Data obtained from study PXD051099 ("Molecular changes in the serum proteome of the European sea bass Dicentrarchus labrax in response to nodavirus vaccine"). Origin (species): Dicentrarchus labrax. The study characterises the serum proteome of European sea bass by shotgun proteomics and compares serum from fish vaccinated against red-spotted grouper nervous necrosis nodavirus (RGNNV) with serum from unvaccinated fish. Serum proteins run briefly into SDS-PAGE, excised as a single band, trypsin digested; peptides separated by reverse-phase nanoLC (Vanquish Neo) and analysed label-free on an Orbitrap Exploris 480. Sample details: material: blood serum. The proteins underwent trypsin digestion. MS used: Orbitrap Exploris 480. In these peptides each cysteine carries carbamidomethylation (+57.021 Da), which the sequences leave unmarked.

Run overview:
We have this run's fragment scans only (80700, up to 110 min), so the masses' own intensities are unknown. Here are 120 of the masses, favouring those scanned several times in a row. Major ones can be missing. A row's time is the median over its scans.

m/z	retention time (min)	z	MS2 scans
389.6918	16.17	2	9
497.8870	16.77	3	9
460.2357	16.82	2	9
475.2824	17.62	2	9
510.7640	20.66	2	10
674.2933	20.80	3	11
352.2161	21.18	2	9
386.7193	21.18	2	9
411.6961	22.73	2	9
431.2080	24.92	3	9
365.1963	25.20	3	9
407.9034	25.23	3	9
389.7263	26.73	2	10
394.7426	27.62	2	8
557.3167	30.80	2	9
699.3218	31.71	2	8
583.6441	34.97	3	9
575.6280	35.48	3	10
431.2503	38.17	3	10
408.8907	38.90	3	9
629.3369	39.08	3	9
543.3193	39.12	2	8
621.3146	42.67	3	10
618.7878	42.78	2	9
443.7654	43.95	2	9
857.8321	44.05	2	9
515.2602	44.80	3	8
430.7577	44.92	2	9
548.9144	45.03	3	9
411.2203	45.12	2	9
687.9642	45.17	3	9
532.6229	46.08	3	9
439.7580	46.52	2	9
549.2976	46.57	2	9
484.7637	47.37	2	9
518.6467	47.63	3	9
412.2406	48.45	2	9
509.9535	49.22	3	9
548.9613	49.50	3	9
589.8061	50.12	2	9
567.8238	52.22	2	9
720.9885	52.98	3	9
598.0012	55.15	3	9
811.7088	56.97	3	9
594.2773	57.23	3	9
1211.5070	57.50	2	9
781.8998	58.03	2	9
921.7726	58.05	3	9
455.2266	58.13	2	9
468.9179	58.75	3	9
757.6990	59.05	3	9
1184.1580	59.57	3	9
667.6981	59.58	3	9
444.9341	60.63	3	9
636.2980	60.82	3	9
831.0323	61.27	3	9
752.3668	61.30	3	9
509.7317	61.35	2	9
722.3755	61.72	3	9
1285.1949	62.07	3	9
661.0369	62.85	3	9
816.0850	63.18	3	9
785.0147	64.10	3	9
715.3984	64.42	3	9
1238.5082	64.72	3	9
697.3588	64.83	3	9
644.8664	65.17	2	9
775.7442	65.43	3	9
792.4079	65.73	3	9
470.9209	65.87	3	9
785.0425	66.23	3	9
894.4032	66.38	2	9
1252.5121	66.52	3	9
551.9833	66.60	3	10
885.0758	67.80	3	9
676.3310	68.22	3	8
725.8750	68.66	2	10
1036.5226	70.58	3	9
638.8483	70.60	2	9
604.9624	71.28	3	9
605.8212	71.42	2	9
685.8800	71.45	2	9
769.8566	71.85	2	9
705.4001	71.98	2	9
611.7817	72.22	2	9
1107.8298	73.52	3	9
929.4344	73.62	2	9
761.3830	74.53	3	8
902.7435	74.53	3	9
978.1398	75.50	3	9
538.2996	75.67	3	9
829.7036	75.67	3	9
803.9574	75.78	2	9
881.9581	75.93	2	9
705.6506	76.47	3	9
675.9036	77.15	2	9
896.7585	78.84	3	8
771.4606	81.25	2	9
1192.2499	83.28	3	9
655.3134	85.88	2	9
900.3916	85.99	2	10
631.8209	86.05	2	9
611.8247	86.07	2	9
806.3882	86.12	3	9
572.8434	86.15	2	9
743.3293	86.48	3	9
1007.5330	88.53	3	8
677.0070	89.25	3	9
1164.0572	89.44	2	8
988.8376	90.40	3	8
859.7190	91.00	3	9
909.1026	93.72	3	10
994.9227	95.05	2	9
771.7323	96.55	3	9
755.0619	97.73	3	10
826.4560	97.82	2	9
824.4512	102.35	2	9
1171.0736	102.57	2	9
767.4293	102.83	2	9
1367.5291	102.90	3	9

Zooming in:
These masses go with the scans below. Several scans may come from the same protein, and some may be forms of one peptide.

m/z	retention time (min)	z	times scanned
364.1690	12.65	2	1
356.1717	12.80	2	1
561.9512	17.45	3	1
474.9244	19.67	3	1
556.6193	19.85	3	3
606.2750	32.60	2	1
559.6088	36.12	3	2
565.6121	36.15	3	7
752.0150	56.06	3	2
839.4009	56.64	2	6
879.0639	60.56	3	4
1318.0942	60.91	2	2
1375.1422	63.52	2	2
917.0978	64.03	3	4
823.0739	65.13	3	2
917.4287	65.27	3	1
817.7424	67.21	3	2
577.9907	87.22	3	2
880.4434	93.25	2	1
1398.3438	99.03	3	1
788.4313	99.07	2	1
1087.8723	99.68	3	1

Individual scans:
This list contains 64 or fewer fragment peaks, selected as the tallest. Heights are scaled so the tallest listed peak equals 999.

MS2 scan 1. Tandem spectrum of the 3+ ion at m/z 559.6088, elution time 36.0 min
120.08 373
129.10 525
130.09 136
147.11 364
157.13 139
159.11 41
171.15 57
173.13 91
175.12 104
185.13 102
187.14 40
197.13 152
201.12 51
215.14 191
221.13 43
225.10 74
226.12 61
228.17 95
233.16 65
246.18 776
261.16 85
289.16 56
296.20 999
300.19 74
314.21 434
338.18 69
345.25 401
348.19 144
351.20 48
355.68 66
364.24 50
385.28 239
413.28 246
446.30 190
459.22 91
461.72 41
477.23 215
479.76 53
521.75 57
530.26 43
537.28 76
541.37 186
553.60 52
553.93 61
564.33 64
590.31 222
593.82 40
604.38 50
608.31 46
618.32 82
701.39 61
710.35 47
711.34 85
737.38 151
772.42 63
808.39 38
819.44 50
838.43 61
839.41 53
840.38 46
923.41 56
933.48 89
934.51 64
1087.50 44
Peak labels:
147.11 y1+
261.16 y2+
348.19 y3+
477.23 y4+
590.31 y5+
737.38 y6+
838.43 y7+
710.35 b6+
355.68 b6++
1087.50 b9+
129.10 y1-H2O+
130.09 y1-NH3+
459.22 y4-H2O+
225.10 b2-H2O+
338.18 b3-H2O+
923.41 b8-NH3+
461.72 b8-H2O++
553.60 prec-H2O+++
553.93 prec-NH3+++
120.08 Imm-F
ID: QNLKED[-18.0106]ETFIESNK
Probability correct: 30%
Other possibilities: QNLKE[-18.0106]DETFIESNK (confidence 20%); QNLKEDE[-18.0106]TFIESNK (confidence 15%); QNLKEDET[-18.0106]FIESNK (confidence 15%)
Too few site-determining ions to place the modification firmly.
Protein: Hephaestin (cp, A0A8C4EKL5)

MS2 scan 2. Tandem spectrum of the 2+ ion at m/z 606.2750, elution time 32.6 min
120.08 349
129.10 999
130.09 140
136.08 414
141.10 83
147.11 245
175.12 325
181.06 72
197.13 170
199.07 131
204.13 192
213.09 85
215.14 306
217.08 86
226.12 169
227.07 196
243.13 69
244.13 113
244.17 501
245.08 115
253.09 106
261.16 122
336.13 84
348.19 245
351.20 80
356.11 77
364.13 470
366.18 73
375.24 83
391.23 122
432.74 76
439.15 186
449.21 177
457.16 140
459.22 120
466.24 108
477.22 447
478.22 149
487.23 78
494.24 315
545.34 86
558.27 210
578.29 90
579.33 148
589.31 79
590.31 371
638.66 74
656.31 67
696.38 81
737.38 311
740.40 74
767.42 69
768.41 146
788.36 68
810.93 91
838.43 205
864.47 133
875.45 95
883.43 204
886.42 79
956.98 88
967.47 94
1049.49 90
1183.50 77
Peak labels:
147.11 y1+
261.16 y2+
348.19 y3+
590.31 y5+
737.38 y6+
838.43 y7+
967.47 y8+
245.08 b2+
129.10 y1-H2O+
130.09 y1-NH3+
244.13 y2-NH3+
459.22 y4-H2O+
227.07 b2-H2O+
356.11 b3-H2O+
457.16 b4-H2O+
217.08 a2+
120.08 Imm-F
ID: EDETFIESNK
Probability correct: 99%
Protein: Hephaestin (cp, A0A8C4EKL5)

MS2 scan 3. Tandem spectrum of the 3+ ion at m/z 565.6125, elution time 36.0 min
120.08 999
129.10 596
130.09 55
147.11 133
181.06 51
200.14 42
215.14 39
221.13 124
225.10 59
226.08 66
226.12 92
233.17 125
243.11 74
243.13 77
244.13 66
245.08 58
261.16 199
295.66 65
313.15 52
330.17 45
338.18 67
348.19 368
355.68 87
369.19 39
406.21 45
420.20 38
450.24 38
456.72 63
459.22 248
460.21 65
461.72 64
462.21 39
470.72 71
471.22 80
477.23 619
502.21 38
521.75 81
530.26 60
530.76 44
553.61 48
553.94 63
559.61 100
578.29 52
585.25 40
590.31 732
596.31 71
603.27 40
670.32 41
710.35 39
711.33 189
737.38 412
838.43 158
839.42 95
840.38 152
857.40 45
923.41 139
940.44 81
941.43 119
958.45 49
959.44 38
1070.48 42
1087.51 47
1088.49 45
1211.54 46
Compared with scan 2, the neutral mass is about 483.28 Da heavier. The peaks in common include that scan's y1+, y2+, y3+, y5+, y6+ and y7+.
Peak labels:
147.11 y1+
261.16 y2+
348.19 y3+
477.23 y4+
590.31 y5+
295.66 y5++
737.38 y6+
369.19 y6++
838.43 y7+
1211.54 y10+
670.32 y11++
243.11 b2+
857.40 b7+
958.45 b8+
129.10 y1-H2O+
130.09 y1-NH3+
244.13 y2-NH3+
330.17 y3-H2O+
459.22 y4-H2O+
225.10 b2-H2O+
226.08 b2-NH3+
338.18 b3-H2O+
596.31 b5-NH3+
710.35 b6-H2O+
711.33 b6-NH3+
355.68 b6-H2O++
840.38 b7-NH3+
420.20 b7-H2O++
940.44 b8-H2O+
470.72 b8-H2O++
1087.51 b9-H2O+
1088.49 b9-NH3+
559.61 prec-H2O+++
215.14 internal IE-CO
243.13 internal IE
245.08 internal ED
502.21 internal KEDE
120.08 Imm-F
471.22 b8-H2O++ iso1
ID: QNLKEDETFIESNK
Probability correct: 99%
Protein: Hephaestin (cp, A0A8C4EKL5)

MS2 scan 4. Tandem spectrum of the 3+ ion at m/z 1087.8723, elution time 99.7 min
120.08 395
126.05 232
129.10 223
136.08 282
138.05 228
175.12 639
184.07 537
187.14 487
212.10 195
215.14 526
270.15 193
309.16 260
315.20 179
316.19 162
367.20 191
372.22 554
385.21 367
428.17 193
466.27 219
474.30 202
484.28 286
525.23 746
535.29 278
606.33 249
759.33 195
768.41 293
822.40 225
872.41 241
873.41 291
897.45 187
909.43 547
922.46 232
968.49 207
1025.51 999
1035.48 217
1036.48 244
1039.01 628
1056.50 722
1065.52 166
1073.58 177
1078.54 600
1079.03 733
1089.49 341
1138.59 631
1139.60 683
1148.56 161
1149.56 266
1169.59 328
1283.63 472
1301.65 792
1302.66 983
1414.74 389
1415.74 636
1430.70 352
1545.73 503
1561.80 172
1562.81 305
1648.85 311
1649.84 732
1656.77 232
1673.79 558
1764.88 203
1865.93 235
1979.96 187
Peak labels:
175.12 y1+
922.46 y7+
1073.58 b9+
1430.70 b23++
1025.51 b17-NH3++
120.08 Imm-F
136.08 Imm-Y
ID: KEIEEFALLFLVFDENESWYLDENIR
Probability correct: 45%
Protein: Hephaestin (cp, A0A8C4EKL5), if the peptide is right
Another precursor seems to contribute: TLTSVQDFNLFSSEAYGPAK, charge 2, m/z 1088.03; its peaks: b2+ 215.14, y3+ 315.20, b3+ 316.19, y4+ 372.22, y5+ 535.29, y6+ 606.33, y8+ 822.40, y9+ 909.43, y10+ 1056.50, y11+ 1169.59, y12+ 1283.63, y14+ 1545.73, y15+ 1673.79

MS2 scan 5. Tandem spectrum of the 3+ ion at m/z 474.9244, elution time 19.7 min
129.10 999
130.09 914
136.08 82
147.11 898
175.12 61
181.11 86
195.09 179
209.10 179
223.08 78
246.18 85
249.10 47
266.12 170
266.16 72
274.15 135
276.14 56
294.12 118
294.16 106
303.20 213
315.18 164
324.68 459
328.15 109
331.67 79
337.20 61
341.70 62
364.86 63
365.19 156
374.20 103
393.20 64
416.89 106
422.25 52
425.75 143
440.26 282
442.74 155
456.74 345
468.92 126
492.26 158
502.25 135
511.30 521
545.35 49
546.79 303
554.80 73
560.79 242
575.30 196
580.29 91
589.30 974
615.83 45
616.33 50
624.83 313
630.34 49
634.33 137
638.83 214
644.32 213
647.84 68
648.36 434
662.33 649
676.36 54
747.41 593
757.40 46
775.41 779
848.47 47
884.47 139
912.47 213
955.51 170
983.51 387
Peak labels:
147.11 y1+
246.18 y2+
303.20 y3+
440.26 y4+
511.30 y5+
648.36 y6+
324.68 y6++
848.47 y8+
554.80 y10++
676.36 y12++
315.18 b3+
575.30 b5+
662.33 b6+
331.67 b6++
775.41 b7+
912.47 b8+
456.74 b8++
983.51 b9+
492.26 b9++
560.79 b10++
589.30 b11++
638.83 b12++
129.10 y1-H2O+
130.09 y1-NH3+
422.25 y4-H2O+
644.32 b6-H2O+
757.40 b7-H2O+
580.29 b11-H2O++
634.33 a6+
747.41 a7+
884.47 a8+
955.51 a9+
468.92 prec-H2O+++
181.11 internal HA-CO
195.09 internal HG
209.10 internal HA
266.12 internal AHG
294.16 internal HGV
365.19 internal AHGV
136.08 Imm-Y
ID: ASRPYSIHAHGVK
Probability correct: 99%
Protein: Hephaestin (cp, A0A8C4EKL5)

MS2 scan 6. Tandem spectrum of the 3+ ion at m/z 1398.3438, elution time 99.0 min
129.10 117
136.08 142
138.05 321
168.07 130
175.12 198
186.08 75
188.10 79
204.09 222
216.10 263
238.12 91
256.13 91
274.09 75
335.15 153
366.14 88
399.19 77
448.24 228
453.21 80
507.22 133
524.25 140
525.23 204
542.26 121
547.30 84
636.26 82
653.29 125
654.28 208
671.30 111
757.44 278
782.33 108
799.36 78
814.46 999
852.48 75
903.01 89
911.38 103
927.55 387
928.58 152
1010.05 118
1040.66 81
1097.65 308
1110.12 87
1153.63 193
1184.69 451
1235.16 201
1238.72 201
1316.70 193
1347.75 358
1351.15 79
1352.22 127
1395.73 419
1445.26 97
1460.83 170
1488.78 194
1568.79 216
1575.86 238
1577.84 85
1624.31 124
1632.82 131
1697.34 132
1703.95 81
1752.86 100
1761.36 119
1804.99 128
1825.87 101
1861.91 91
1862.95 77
Peak labels:
175.12 y1+
335.15 y2+
448.24 y3+
547.30 y4+
757.44 y6+
814.46 y7+
927.55 y8+
1097.65 y10+
1184.69 y11+
1347.75 y12+
1460.83 y13+
1575.86 y14+
1703.95 y15+
852.48 y15++
1804.99 y16+
903.01 y16++
1010.05 y18++
1110.12 y20++
1153.63 y21++
1235.16 y22++
1316.70 y23++
1352.22 y24++
1395.73 y25++
1445.26 y26++
1488.78 y27++
1568.79 y28++
1632.82 y29++
1697.34 y30++
1761.36 y31++
1825.87 y32++
216.10 b2+
542.26 b6+
671.30 b7+
799.36 b8+
1624.31 y29-NH3++
1752.86 y31-NH3++
453.21 b5-H2O+
524.25 b6-H2O+
525.23 b6-NH3+
653.29 b7-H2O+
654.28 b7-NH3+
782.33 b8-NH3+
911.38 b9-NH3+
188.10 a2+
238.12 internal TGP-H2O
256.13 internal TGP
399.19 internal PTAE
136.08 Imm-Y
ID: NTGPTAEQEQCSVSAYYSTVDVTKDLYSGLIGPLVICR at M+1
Probability correct: 99%
Protein: Hephaestin (cp, A0A8C4EKL5)

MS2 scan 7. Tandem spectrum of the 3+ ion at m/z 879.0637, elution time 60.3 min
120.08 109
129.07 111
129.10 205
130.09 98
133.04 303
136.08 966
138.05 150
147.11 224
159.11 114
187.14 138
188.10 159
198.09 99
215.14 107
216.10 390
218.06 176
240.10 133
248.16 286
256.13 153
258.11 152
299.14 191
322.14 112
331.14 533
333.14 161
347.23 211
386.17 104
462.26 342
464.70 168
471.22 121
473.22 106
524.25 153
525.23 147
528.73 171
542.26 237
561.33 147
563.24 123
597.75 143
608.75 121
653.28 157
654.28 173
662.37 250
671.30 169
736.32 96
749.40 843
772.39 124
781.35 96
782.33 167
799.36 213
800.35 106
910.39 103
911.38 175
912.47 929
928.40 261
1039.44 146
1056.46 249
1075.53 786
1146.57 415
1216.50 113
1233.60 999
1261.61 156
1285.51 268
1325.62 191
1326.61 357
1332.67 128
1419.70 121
Peak labels:
147.11 y1+
248.16 y2+
347.23 y3+
462.26 y4+
561.33 y5+
662.37 y6+
749.40 y7+
912.47 y8+
1075.53 y9+
1146.57 y10+
1233.60 y11+
1332.67 y12+
1419.70 y13+
216.10 b2+
471.22 b5+
542.26 b6+
671.30 b7+
799.36 b8+
928.40 b9+
1056.46 b10+
129.10 y1-H2O+
130.09 y1-NH3+
198.09 b2-H2O+
524.25 b6-H2O+
525.23 b6-NH3+
653.28 b7-H2O+
654.28 b7-NH3+
781.35 b8-H2O+
782.33 b8-NH3+
910.39 b9-H2O+
911.38 b9-NH3+
1039.44 b10-NH3+
1285.51 b12-H2O+
188.10 a2+
240.10 internal EQ-H2O
256.13 internal TGP
258.11 internal EQ
322.14 internal SAY
386.17 internal QEQ
133.04 Imm-C(cam)
136.08 Imm-Y
ID: NTGPTAEQEQCSVSAYYSTVDVTK
Probability correct: 99%
Protein: Hephaestin (cp, A0A8C4EKL5)

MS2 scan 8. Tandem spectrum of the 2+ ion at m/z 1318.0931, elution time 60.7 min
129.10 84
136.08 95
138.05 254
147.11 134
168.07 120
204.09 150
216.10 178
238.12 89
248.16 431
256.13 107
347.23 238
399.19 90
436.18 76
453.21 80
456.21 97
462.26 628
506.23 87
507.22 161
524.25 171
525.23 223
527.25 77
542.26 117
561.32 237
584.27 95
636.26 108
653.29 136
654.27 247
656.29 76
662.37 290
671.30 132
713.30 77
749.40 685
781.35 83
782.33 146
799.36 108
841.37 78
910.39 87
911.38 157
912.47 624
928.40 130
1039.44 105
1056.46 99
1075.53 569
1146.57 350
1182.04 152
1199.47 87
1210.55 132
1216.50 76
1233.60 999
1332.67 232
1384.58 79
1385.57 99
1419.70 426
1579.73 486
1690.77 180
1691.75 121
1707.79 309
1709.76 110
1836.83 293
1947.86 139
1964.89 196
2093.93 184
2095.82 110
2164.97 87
Same neutral mass as scan 7, at another charge and at about the same time. Recurring here: that scan's y6+, y7+, y8+, y9+, y10+, y11+, y12+ and y13+.
Peak labels:
147.11 y1+
248.16 y2+
347.23 y3+
462.26 y4+
561.32 y5+
662.37 y6+
749.40 y7+
912.47 y8+
1075.53 y9+
1146.57 y10+
1233.60 y11+
1332.67 y12+
1419.70 y13+
1579.73 y14+
1707.79 y15+
1836.83 y16+
1964.89 y17+
2093.93 y18+
2164.97 y19+
1182.04 y21++
1210.55 y22++
216.10 b2+
542.26 b6+
671.30 b7+
799.36 b8+
928.40 b9+
1056.46 b10+
129.10 y1-H2O+
1690.77 y15-NH3+
1947.86 y17-NH3+
453.21 b5-H2O+
524.25 b6-H2O+
525.23 b6-NH3+
653.29 b7-H2O+
654.27 b7-NH3+
781.35 b8-H2O+
782.33 b8-NH3+
910.39 b9-H2O+
911.38 b9-NH3+
1039.44 b10-NH3+
1199.47 b11-NH3+
1384.58 b13-H2O+
1385.57 b13-NH3+
238.12 internal TGP-H2O
256.13 internal TGP
399.19 internal PTAE
527.25 internal PTAEQ
656.29 internal PTAEQE
136.08 Imm-Y
ID: NTGPTAEQEQCSVSAYYSTVDVTK
Probability correct: 99%
Protein: Hephaestin (cp, A0A8C4EKL5)

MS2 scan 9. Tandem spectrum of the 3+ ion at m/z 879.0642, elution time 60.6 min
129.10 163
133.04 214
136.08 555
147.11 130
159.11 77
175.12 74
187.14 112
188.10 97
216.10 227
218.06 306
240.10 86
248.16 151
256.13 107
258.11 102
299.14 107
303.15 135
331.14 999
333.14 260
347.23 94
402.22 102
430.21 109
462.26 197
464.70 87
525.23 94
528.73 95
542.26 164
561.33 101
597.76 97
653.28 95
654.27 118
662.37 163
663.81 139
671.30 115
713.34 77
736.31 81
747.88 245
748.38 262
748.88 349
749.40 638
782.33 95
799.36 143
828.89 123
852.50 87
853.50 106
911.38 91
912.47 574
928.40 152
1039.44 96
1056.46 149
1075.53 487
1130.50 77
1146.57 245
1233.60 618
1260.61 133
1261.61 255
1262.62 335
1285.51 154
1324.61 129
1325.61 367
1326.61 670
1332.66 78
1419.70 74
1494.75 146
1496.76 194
The same neutral mass as scan 8, in a different charge state and at about the same time. The peaks in common include scan 8's y6+, y7+, y8+, y9+, y10+, y11+, y12+ and y13+.
Peak labels:
147.11 y1+
248.16 y2+
347.23 y3+
462.26 y4+
561.33 y5+
662.37 y6+
749.40 y7+
912.47 y8+
1075.53 y9+
1146.57 y10+
1233.60 y11+
1332.66 y12+
1419.70 y13+
216.10 b2+
542.26 b6+
671.30 b7+
799.36 b8+
928.40 b9+
1056.46 b10+
129.10 y1-H2O+
525.23 b6-NH3+
653.28 b7-H2O+
654.27 b7-NH3+
782.33 b8-NH3+
911.38 b9-NH3+
1039.44 b10-NH3+
1285.51 b12-H2O+
188.10 a2+
240.10 internal EQ-H2O
256.13 internal TGP
258.11 internal EQ
133.04 Imm-C(cam)
136.08 Imm-Y
ID: NTGPTAEQEQCSVSAYYSTVDVTK
Probability correct: 99%
Protein: Hephaestin (cp, A0A8C4EKL5)

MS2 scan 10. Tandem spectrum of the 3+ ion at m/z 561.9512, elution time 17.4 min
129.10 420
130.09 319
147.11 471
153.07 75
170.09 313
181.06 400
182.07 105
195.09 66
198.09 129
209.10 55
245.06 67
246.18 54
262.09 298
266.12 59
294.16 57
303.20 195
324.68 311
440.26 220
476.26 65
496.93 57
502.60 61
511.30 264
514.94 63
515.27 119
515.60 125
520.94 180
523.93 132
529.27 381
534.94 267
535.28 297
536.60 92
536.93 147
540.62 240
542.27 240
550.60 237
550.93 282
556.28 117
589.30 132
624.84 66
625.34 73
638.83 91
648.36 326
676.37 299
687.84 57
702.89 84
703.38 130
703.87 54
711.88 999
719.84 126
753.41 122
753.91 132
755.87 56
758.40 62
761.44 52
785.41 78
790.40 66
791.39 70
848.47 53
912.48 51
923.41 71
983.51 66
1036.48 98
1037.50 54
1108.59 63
Compared with scan 5, the neutral mass is about 261.08 Da heavier. The peaks in common include that scan's y2+, y3+, y4+, y5+, y6+, y6++, y8+ and y12++. Moved by the same mass, divided by the ion's charge: scan 5's b6+ to 923.41 (b8+ here), b7+ to 1036.48 (b9+ here), b11++ to 719.84 (b13++ here).
Peak labels:
147.11 y1+
246.18 y2+
303.20 y3+
440.26 y4+
511.30 y5+
648.36 y6+
324.68 y6++
761.44 y7+
848.47 y8+
1108.59 y10+
676.37 y12++
711.88 y13++
785.41 y14++
523.93 y14+++
262.09 b2+
923.41 b8+
1036.48 b9+
719.84 b13++
129.10 y1-H2O+
130.09 y1-NH3+
198.09 b2-CH4SO+
245.06 b2-NH3+
540.62 prec-CH4SO+++
556.28 prec-NH3+++
195.09 internal HG
209.10 internal HA
266.12 internal AHG
294.16 internal HGV
ID: NM[+15.9949]ASRPYSIHAHGVK
Probability correct: 99%
Protein: Hephaestin (cp, A0A8C4EKL5)

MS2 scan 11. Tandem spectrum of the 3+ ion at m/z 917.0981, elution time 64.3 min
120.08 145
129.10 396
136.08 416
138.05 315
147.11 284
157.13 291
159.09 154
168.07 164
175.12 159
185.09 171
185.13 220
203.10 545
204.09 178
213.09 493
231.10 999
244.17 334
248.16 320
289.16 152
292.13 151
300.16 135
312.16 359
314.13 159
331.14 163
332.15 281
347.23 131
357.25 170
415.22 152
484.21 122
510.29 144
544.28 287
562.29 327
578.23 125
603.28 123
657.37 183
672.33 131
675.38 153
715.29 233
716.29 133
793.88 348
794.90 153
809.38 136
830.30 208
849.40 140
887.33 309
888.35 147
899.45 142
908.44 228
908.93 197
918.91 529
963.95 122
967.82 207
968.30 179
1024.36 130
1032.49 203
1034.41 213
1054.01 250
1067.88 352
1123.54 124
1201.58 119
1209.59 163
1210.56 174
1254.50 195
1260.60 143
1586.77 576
Peak labels:
147.11 y1+
248.16 y2+
347.23 y3+
510.29 y4+
1123.54 y8+
1260.60 y9+
1586.77 y13+
793.88 y13++
908.44 y15++
1054.01 y17++
1209.59 y20++
231.10 b2+
332.15 b3+
129.10 y1-H2O+
672.33 y10-H2O++
849.40 y14-NH3++
963.95 y16-NH3++
213.09 b2-H2O+
314.13 b3-H2O+
203.10 a2+
312.16 internal PDV
603.28 internal PDVYQ
136.08 Imm-Y
159.09 Imm-W
ID: TETPDVYQTQPGATHTYYWYVTK
Probability correct: 99%
Protein: Hephaestin (cp, A0A8C4EKL5)
Another precursor seems to contribute: LADSNLSLCDCEDGYFGDHCENR, charge 3, m/z 916.36; its peaks: y1+ 175.12, b2+ 185.13, y2+ 289.16, b3+ 300.16, y4+ 578.23, y5+ 715.29, y8+ 1034.41, y10+ 1254.50

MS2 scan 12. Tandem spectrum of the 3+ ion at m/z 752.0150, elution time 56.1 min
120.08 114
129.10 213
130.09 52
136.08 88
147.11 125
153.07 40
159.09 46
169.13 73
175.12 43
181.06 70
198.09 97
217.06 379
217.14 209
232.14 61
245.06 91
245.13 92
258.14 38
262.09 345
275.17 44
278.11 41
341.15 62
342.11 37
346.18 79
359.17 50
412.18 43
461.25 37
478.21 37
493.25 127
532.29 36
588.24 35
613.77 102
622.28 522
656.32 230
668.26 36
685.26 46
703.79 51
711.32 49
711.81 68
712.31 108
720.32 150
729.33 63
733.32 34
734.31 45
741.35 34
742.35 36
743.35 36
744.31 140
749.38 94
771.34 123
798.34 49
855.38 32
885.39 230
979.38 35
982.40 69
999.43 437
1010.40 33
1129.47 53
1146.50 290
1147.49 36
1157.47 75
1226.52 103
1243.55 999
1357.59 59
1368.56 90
Peak labels:
147.11 y1+
741.35 y7+
685.26 b6+
798.34 b7+
855.38 b8+
129.10 y1-H2O+
130.09 y1-NH3+
ID: TADMEHLGIM[+15.9949]GPMIHADVGDK
Probability correct: 65%
Other possibilities: TADMEHLGIMGPM[+15.9949]IHADVGDK (confidence 25%)
Too few site-determining ions to place the modification firmly.
Protein: Hephaestin (cp, A0A8C4EKL5)
Another precursor seems to contribute: M[+15.9949]NPFNNDYFNGR, charge 2, m/z 752.82; its peaks: y1+ 175.12, y2+ 232.14, b2+ 262.09, y3+ 346.18, y4+ 493.25, y5+ 656.32, y6+ 771.34, y7+ 885.39, y8+ 999.43, y9+ 1146.50, y10+ 1243.55, y11+ 1357.59

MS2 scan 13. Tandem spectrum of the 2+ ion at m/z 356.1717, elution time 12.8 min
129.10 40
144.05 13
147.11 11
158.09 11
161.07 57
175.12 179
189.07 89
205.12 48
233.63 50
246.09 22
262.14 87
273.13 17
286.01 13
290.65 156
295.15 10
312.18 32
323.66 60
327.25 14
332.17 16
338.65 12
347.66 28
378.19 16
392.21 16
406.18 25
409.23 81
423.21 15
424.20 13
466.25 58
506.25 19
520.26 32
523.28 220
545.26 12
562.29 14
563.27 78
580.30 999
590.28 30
Peak labels:
175.12 y1+
312.18 y2+
409.23 y3+
466.25 y4+
233.63 y4++
523.28 y5+
262.14 y5++
580.30 y6+
290.65 y6++
189.07 b2+
246.09 b3+
158.09 y1-NH3+
295.15 y2-NH3+
392.21 y3-NH3+
506.25 y5-NH3+
563.27 y6-NH3+
161.07 a2+
347.66 prec-NH3++
ID: MGGGPHR
Probability correct: 99%
Protein: Hephaestin (cp, A0A8C4EKL5)

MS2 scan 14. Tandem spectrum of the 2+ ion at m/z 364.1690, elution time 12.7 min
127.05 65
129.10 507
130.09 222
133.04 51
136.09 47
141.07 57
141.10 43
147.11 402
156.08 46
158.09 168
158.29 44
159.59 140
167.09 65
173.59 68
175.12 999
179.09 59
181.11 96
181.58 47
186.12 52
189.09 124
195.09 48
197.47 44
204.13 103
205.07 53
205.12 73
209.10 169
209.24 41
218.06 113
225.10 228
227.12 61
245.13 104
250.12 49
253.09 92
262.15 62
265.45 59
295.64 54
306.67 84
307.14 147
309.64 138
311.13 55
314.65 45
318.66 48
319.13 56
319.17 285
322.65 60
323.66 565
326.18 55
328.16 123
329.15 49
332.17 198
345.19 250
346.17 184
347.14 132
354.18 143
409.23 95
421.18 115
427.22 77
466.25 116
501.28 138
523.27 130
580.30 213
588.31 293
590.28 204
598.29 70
Relative to scan 13, the neutral mass is about 15.99 Da heavier. The peaks in common include that scan's y1+, y3+, y4+, y5+ and y6+. Moved by the same mass: that scan's b2+ to 205.07.
Peak labels:
175.12 y1+
409.23 y3+
466.25 y4+
523.27 y5+
580.30 y6+
205.07 b2+
158.09 y1-NH3+
141.07 b2-CH4SO+
332.17 prec-CH4SO++
ID: M[+15.9949]GGGPHR
Probability correct: 99%
Protein: Hephaestin (cp, A0A8C4EKL5)

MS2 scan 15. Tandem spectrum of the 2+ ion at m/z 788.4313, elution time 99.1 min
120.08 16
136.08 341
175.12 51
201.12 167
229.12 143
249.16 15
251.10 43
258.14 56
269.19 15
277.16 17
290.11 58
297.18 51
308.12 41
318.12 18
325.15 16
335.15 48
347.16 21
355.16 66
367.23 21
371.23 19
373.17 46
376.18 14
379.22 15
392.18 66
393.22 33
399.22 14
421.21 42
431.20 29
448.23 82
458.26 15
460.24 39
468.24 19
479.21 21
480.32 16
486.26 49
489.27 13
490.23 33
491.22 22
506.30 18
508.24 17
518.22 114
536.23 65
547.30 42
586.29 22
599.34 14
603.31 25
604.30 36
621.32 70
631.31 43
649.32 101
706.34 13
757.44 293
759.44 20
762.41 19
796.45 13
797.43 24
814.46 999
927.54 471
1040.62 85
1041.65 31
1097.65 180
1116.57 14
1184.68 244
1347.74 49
Peak labels:
175.12 y1+
335.15 y2+
448.23 y3+
757.44 y6+
814.46 y7+
927.54 y8+
1040.62 y9+
1097.65 y10+
1184.68 y11+
1347.74 y12+
229.12 b2+
392.18 b3+
479.21 b4+
536.23 b5+
649.32 b6+
762.41 b7+
318.12 y2-NH3+
797.43 y7-NH3+
399.22 y7-NH3++
518.22 b5-H2O+
631.31 b6-H2O+
201.12 a2+
508.24 a5+
621.32 a6+
249.16 internal LY-CO
251.10 internal YS
258.14 internal SGL
277.16 internal LY
290.11 internal YSG-H2O
308.12 internal YSG
367.23 internal GPLV
371.23 internal SGLI
421.21 internal LYSG
136.08 Imm-Y
ID: DLYSGLIGPLVICR
Probability correct: 99%
Protein: Hephaestin (cp, A0A8C4EKL5)

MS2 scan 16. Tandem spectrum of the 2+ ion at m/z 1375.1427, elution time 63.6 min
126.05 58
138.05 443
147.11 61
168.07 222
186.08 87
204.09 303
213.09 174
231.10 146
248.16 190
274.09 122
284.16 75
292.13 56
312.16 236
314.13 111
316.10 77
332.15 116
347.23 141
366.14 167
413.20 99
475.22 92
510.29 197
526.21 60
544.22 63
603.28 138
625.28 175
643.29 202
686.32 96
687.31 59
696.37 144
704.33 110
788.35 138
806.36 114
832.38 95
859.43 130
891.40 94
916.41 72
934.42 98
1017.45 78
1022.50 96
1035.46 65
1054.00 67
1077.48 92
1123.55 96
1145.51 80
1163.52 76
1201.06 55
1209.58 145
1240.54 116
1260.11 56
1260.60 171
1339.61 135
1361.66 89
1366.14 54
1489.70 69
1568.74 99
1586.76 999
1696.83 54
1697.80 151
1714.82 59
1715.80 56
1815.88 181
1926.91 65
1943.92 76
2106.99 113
Same neutral mass as scan 11, in a different charge state. The peaks in common include that scan's y2+, y3+, y4+, y8+, y9+, y13+, y17++ and y20++.
Peak labels:
147.11 y1+
248.16 y2+
347.23 y3+
510.29 y4+
696.37 y5+
859.43 y6+
1022.50 y7+
1123.55 y8+
1260.60 y9+
1361.66 y10+
1586.76 y13+
1714.82 y14+
1815.88 y15+
1943.92 y16+
2106.99 y17+
1054.00 y17++
1209.58 y20++
1260.11 y21++
231.10 b2+
332.15 b3+
544.22 b5+
643.29 b6+
806.36 b7+
934.42 b8+
1035.46 b9+
1163.52 b10+
1697.80 y14-NH3+
1926.91 y16-NH3+
1201.06 y20-NH3++
213.09 b2-H2O+
314.13 b3-H2O+
526.21 b5-H2O+
625.28 b6-H2O+
788.35 b7-H2O+
916.41 b8-H2O+
1017.45 b9-H2O+
1145.51 b10-H2O+
1366.14 prec-H2O++
312.16 internal PDV
413.20 internal TPDV
475.22 internal PDVY
603.28 internal PDVYQ
704.33 internal PDVYQT
ID: TETPDVYQTQPGATHTYYWYVTK
Probability correct: 99%
Protein: Hephaestin (cp, A0A8C4EKL5)

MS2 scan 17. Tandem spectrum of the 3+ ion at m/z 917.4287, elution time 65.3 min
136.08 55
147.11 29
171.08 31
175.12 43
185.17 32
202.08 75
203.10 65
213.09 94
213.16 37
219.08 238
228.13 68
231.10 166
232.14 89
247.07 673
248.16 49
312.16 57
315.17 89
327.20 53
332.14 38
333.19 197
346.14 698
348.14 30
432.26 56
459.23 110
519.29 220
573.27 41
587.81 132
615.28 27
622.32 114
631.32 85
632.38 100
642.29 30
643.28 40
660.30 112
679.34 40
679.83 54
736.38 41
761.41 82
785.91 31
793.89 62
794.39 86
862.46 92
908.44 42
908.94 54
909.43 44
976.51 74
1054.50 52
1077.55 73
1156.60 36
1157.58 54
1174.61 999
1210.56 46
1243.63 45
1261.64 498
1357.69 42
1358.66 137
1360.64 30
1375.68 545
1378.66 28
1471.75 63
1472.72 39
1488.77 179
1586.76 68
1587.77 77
Peak labels:
147.11 y1+
248.16 y2+
1586.76 y13+
793.89 y13++
908.44 y15++
231.10 b2+
332.14 b3+
679.34 y5-NH3+
213.09 b2-H2O+
203.10 a2+
136.08 Imm-Y
794.39 y13++ iso1
908.94 y15++ iso1
1587.77 y13+ iso1
ID: TETPDVYQTQPGATHTYYWYVTK at M+1
Probability correct: 35%
Other possibilities: TETPDVYQ[+0.9840]TQPGATHTYYWYVTK (confidence 25%); TETPDVYQTQ[+0.9840]PGATHTYYWYVTK (confidence 10%)
Protein: Hephaestin (cp, A0A8C4EKL5), if the peptide is right

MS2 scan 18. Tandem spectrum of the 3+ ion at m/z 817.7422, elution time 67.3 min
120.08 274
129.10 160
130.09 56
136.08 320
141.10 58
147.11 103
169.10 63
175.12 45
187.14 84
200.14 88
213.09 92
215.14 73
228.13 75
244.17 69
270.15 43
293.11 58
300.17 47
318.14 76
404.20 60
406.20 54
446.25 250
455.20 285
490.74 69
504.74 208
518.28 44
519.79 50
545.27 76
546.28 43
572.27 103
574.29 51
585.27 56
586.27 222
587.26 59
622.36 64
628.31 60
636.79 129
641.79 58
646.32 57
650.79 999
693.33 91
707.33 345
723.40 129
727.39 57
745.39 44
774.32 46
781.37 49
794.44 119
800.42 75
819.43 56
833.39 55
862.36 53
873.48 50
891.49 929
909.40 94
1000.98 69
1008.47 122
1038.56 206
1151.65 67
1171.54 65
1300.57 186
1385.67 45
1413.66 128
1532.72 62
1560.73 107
Peak labels:
147.11 y1+
622.36 y5+
723.40 y6+
794.44 y7+
891.49 y8+
446.25 y8++
1038.56 y9+
519.79 y9++
1151.65 y10+
909.40 b9+
455.20 b9++
1008.47 b10+
504.74 b10++
1171.54 b11+
586.27 b11++
1300.57 b12+
650.79 b12++
1413.66 b13+
707.33 b13++
1560.73 b14+
129.10 y1-H2O+
130.09 y1-NH3+
873.48 y8-H2O+
1385.67 a13+
1532.72 a14+
141.10 internal PA-CO
169.10 internal PA
270.15 internal PAT
293.11 internal YE
406.20 internal YEL
545.27 internal PATFQ
646.32 internal PATFQT
120.08 Imm-F
136.08 Imm-Y
ID: MGGGPHRTDVYELFPATFQTVK
Probability correct: 99%
Protein: Hephaestin (cp, A0A8C4EKL5)

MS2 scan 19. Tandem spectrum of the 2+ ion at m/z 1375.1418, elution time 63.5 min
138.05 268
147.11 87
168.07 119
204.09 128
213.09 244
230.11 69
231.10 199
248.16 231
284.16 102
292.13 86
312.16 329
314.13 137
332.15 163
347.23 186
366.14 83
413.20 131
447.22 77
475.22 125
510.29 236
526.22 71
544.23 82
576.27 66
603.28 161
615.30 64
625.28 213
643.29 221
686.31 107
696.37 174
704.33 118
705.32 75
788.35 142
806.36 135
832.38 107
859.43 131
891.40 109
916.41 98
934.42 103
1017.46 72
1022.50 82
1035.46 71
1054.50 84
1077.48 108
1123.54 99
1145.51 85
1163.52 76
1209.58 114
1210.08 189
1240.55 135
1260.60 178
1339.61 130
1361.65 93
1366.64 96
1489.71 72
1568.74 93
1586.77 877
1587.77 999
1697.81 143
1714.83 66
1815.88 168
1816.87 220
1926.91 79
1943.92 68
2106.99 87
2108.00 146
The same precursor as scan 16 and at about the same time. Shared peaks include scan 16's y9+, y10+, y13+, y14+, y15+, y16+, y17+ and y20++.
Peak labels:
147.11 y1+
248.16 y2+
347.23 y3+
510.29 y4+
696.37 y5+
859.43 y6+
1022.50 y7+
1123.54 y8+
1260.60 y9+
1361.65 y10+
1489.71 y12+
1586.77 y13+
1714.83 y14+
1815.88 y15+
1943.92 y16+
2106.99 y17+
1209.58 y20++
231.10 b2+
332.15 b3+
544.23 b5+
643.29 b6+
806.36 b7+
934.42 b8+
1035.46 b9+
1163.52 b10+
1568.74 y13-H2O+
1697.81 y14-NH3+
1926.91 y16-NH3+
213.09 b2-H2O+
314.13 b3-H2O+
526.22 b5-H2O+
625.28 b6-H2O+
788.35 b7-H2O+
916.41 b8-H2O+
1017.46 b9-H2O+
1145.51 b10-H2O+
615.30 a6+
1366.64 prec-NH3++
230.11 internal QT
292.13 internal YQ
312.16 internal PDV
413.20 internal TPDV
475.22 internal PDVY
603.28 internal PDVYQ
704.33 internal PDVYQT
1210.08 y20++ iso1
1587.77 y13+ iso1
1816.87 y15+ iso1
2108.00 y17+ iso1
ID: TETPDVYQTQPGATHTYYWYVTK
Probability correct: 99%
Protein: Hephaestin (cp, A0A8C4EKL5)

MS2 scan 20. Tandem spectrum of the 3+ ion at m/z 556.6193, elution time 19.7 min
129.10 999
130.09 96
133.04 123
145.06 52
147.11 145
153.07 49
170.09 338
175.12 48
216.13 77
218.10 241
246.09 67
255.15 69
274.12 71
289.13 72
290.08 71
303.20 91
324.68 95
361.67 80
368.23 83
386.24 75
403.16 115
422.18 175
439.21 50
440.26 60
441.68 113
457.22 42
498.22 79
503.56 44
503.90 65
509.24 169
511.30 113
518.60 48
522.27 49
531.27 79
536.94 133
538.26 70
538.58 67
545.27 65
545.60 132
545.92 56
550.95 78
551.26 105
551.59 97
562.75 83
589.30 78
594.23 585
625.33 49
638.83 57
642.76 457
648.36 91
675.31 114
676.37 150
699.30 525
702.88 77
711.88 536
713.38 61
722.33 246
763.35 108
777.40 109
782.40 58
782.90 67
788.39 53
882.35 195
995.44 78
Compared with scan 10, the neutral mass is about 16.00 Da lighter. The peaks in common include that scan's y1+, y3+, y4+, y5+, y6+, y6++, y12++ and y13++. Shifted by that mass, divided by the ion's charge: scan 10's b2+ to 246.09, y14++ to 777.40, y14+++ to 518.60.
Peak labels:
147.11 y1+
303.20 y3+
440.26 y4+
511.30 y5+
648.36 y6+
324.68 y6++
676.37 y12++
711.88 y13++
777.40 y14++
518.60 y14+++
246.09 b2+
129.10 y1-H2O+
130.09 y1-NH3+
702.88 y13-H2O++
218.10 a2+
289.13 a3+
550.95 prec-NH3+++
ID: NMASRPYSIHAHGVK
Probability correct: 99%
Protein: Hephaestin (cp, A0A8C4EKL5)
Another precursor seems to contribute: GSKLCELCKGDCSR, charge 3, m/z 557.25; its peaks: b2+ 145.06, y1+ 175.12, b4+ 386.24, y3+ 422.18, y5+ 594.23, b6+ 675.31, y6+ 722.33, b7+ 788.39, y7+ 882.35, y8+ 995.44

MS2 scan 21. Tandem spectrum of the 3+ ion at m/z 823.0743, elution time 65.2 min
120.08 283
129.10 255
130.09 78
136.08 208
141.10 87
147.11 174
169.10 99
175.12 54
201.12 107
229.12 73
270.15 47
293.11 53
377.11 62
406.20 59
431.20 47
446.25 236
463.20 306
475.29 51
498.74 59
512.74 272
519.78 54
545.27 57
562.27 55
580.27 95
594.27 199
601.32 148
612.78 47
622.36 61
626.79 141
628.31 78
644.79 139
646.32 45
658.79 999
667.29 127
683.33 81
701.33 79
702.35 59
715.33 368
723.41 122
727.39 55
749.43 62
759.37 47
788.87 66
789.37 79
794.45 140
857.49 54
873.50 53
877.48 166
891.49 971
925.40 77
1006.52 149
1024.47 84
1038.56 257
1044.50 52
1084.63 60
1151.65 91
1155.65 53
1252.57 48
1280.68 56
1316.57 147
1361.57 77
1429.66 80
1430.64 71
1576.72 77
Compared with scan 18, this peptide measures about 16.00 Da heavier. Recurring here: scan 18's y5+, y6+, y7+, y8+, y8++, y9+, y9++ and y10+. Moved by the same mass, divided by the ion's charge: scan 18's b9+ to 925.40, b9++ to 463.20, b10+ to 1024.47, b10++ to 512.74, b11++ to 594.27.
Peak labels:
147.11 y1+
475.29 y4+
622.36 y5+
723.41 y6+
794.45 y7+
891.49 y8+
446.25 y8++
1038.56 y9+
519.78 y9++
1151.65 y10+
1280.68 y11+
925.40 b9+
463.20 b9++
1024.47 b10+
512.74 b10++
594.27 b11++
1316.57 b12+
658.79 b12++
1429.66 b13+
715.33 b13++
1576.72 b14+
788.87 b14++
129.10 y1-H2O+
130.09 y1-NH3+
1252.57 b12-CH4SO+
141.10 internal PA-CO
169.10 internal PA
201.12 internal TV
270.15 internal PAT
293.11 internal YE
545.27 internal PATFQ
646.32 internal PATFQT
120.08 Imm-F
136.08 Imm-Y
789.37 b14++ iso1
ID: M[+15.9949]GGGPHRTDVYELFPATFQTVK
Probability correct: 98%
Protein: Hephaestin (cp, A0A8C4EKL5)

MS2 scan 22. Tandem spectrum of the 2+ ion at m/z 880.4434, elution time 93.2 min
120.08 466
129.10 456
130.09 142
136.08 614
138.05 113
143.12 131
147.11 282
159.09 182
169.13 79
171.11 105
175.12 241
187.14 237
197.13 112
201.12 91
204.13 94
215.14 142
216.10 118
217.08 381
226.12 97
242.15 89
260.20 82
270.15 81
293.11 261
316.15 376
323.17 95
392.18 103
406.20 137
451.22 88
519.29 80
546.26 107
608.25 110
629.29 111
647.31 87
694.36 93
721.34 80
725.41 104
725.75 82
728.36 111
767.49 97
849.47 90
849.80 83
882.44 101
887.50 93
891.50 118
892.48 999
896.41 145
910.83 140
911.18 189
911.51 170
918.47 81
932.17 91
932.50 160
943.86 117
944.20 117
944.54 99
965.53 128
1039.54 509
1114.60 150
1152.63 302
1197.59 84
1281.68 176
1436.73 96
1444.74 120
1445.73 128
Peak labels:
147.11 y1+
892.48 y8+
1039.54 y9+
1152.63 y10+
1281.68 y11+
1444.74 y12+
217.08 b2+
316.15 b3+
608.25 b5+
721.34 b6+
129.10 y1-H2O+
130.09 y1-NH3+
201.12 internal TV
270.15 internal PAT
293.11 internal YE
392.18 internal VYE
406.20 internal YEL
546.26 internal PATFQ[+0.9840]
647.31 internal PATFQ[+0.9840]T
120.08 Imm-F
136.08 Imm-Y
ID: TDVYELFPATFQ[+0.9840]TVK
Probability correct: 90%
Protein: Hephaestin (cp, A0A8C4EKL5)

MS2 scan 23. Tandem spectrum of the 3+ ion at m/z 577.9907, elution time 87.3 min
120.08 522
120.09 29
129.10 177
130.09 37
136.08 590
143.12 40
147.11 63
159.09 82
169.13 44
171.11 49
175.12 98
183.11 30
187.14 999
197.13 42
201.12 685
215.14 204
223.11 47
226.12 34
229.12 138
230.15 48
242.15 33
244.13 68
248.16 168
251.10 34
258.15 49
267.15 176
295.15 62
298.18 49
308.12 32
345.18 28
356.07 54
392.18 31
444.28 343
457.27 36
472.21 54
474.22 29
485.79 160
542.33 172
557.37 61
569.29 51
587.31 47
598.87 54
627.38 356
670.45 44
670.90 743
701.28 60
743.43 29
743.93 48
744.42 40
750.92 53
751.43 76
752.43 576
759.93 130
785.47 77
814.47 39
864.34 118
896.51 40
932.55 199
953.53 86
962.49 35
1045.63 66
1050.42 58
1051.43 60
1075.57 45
Against scan 15, the neutral mass is about 156.10 Da heavier. The peaks in common include scan 15's b2+, b3+ and y1+.
Peak labels:
175.12 y1+
457.27 y7++
485.79 y8++
542.33 y9++
598.87 y10++
627.38 y11++
670.90 y12++
752.43 y13++
229.12 b2+
392.18 b3+
474.22 y3-NH3+
587.31 y4-NH3+
896.51 y7-NH3+
953.53 y8-NH3+
743.43 y13-H2O++
201.12 a2+
143.12 internal GL-CO
171.11 internal GL
223.11 internal YS-CO
251.10 internal YS
258.15 internal SGL
308.12 internal YSG
136.08 Imm-Y
743.93 y13-H2O++ iso1
ID: DLYSGLIGPLVICRR
Probability correct: 99%
Protein: Hephaestin (cp, A0A8C4EKL5)
Another precursor seems to contribute: TLETDKIFDLLPVTK, charge 3, m/z 578.33; its peaks: y1+ 147.11, b2+ 215.14, y2+ 248.16, y4+ 444.28, y5+ 557.37, y6+ 670.45, y7+ 785.47, y8+ 932.55, y9+ 1045.63

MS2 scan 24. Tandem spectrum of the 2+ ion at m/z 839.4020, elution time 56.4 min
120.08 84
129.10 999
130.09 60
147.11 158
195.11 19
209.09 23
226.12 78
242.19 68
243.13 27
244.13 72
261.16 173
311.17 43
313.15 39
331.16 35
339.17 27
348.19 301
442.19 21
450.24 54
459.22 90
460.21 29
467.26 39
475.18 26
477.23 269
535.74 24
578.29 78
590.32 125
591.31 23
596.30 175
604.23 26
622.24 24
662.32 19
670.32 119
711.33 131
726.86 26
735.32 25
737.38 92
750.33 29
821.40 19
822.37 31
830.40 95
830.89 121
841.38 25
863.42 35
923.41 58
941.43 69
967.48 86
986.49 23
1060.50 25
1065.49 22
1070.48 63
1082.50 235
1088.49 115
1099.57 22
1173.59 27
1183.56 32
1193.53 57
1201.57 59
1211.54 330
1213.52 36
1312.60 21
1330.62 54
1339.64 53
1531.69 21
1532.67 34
Relative to scan 3, the neutral mass is about 17.03 Da lighter. Recurring here: that scan's y1+, y2+, y3+, y4+, y5+, y6+, y10+ and y11++. Moved by the same mass: scan 3's b8+ to 941.43.
Peak labels:
147.11 y1+
261.16 y2+
348.19 y3+
477.23 y4+
590.32 y5+
737.38 y6+
967.48 y8+
1082.50 y9+
1211.54 y10+
1339.64 y11+
670.32 y11++
726.86 y12++
339.17 b3+
467.26 b4+
596.30 b5+
711.33 b6+
941.43 b8+
1088.49 b9+
1201.57 b10+
1330.62 b11+
1531.69 b13+
129.10 y1-H2O+
130.09 y1-NH3+
244.13 y2-NH3+
331.16 y3-NH3+
459.22 y4-H2O+
821.40 y7-NH3+
1193.53 y10-H2O+
450.24 b4-NH3+
578.29 b5-H2O+
923.41 b8-H2O+
1070.48 b9-H2O+
535.74 b9-H2O++
1183.56 b10-H2O+
1312.60 b11-H2O+
311.17 a3+
1060.50 a9+
830.40 prec-H2O++
830.89 prec-NH3++
242.19 internal LK
243.13 internal IE
120.08 Imm-F
ID: [-17.0265]-QNLKEDETFIESNK
Probability correct: 99%
Protein: Hephaestin (cp, A0A8C4EKL5)

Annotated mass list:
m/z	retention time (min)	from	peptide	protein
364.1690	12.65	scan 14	M[+15.9949]GGGPHR	Hephaestin (A0A8C4EKL5)
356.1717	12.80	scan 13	MGGGPHR	Hephaestin (A0A8C4EKL5)
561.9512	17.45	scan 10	NM[+15.9949]ASRPYSIHAHGVK	Hephaestin (A0A8C4EKL5)
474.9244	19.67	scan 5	ASRPYSIHAHGVK	Hephaestin (A0A8C4EKL5)
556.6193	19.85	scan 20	NMASRPYSIHAHGVK	Hephaestin (A0A8C4EKL5)
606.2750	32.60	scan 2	EDETFIESNK	Hephaestin (A0A8C4EKL5)
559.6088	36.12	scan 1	QNLKED[-18.0106]ETFIESNK (site uncertain)	Hephaestin (A0A8C4EKL5)
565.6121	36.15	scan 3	QNLKEDETFIESNK	Hephaestin (A0A8C4EKL5)
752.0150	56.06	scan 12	TADMEHLGIM[+15.9949]GPMIHADVGDK (site uncertain)	Hephaestin (A0A8C4EKL5)
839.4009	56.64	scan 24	[-17.0265]-QNLKEDETFIESNK	Hephaestin (A0A8C4EKL5)
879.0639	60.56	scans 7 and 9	NTGPTAEQEQCSVSAYYSTVDVTK	Hephaestin (A0A8C4EKL5)
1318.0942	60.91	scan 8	NTGPTAEQEQCSVSAYYSTVDVTK	Hephaestin (A0A8C4EKL5)
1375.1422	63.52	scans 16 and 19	TETPDVYQTQPGATHTYYWYVTK	Hephaestin (A0A8C4EKL5)
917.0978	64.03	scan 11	TETPDVYQTQPGATHTYYWYVTK	Hephaestin (A0A8C4EKL5)
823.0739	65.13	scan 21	M[+15.9949]GGGPHRTDVYELFPATFQTVK	Hephaestin (A0A8C4EKL5)
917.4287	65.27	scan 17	TETPDVYQTQPGATHTYYWYVTK at M+1 (only a guess)	Hephaestin (A0A8C4EKL5), if the peptide is right
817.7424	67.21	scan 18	MGGGPHRTDVYELFPATFQTVK	Hephaestin (A0A8C4EKL5)
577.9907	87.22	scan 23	DLYSGLIGPLVICRR	Hephaestin (A0A8C4EKL5)
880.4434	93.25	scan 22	TDVYELFPATFQ[+0.9840]TVK	Hephaestin (A0A8C4EKL5)
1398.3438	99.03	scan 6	NTGPTAEQEQCSVSAYYSTVDVTKDLYSGLIGPLVICR at M+1	Hephaestin (A0A8C4EKL5)
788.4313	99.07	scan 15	DLYSGLIGPLVICR	Hephaestin (A0A8C4EKL5)
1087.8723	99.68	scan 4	KEIEEFALLFLVFDENESWYLDENIR (only a guess)	Hephaestin (A0A8C4EKL5), if the peptide is right

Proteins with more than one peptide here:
- Scans 1, 2, 3, 5, 6, 7, 8, 9, 10, 11, 12, 13, 14, 15, 16, 18, 19, 20, 21, 22, 23 and 24: 13 peptides of Hephaestin (cp, A0A8C4EKL5). These scans cover residues 803-823, 830-906, 949-962 and 1012-1033 of its 1073 residues. Scans 4 and 17 may belong here too.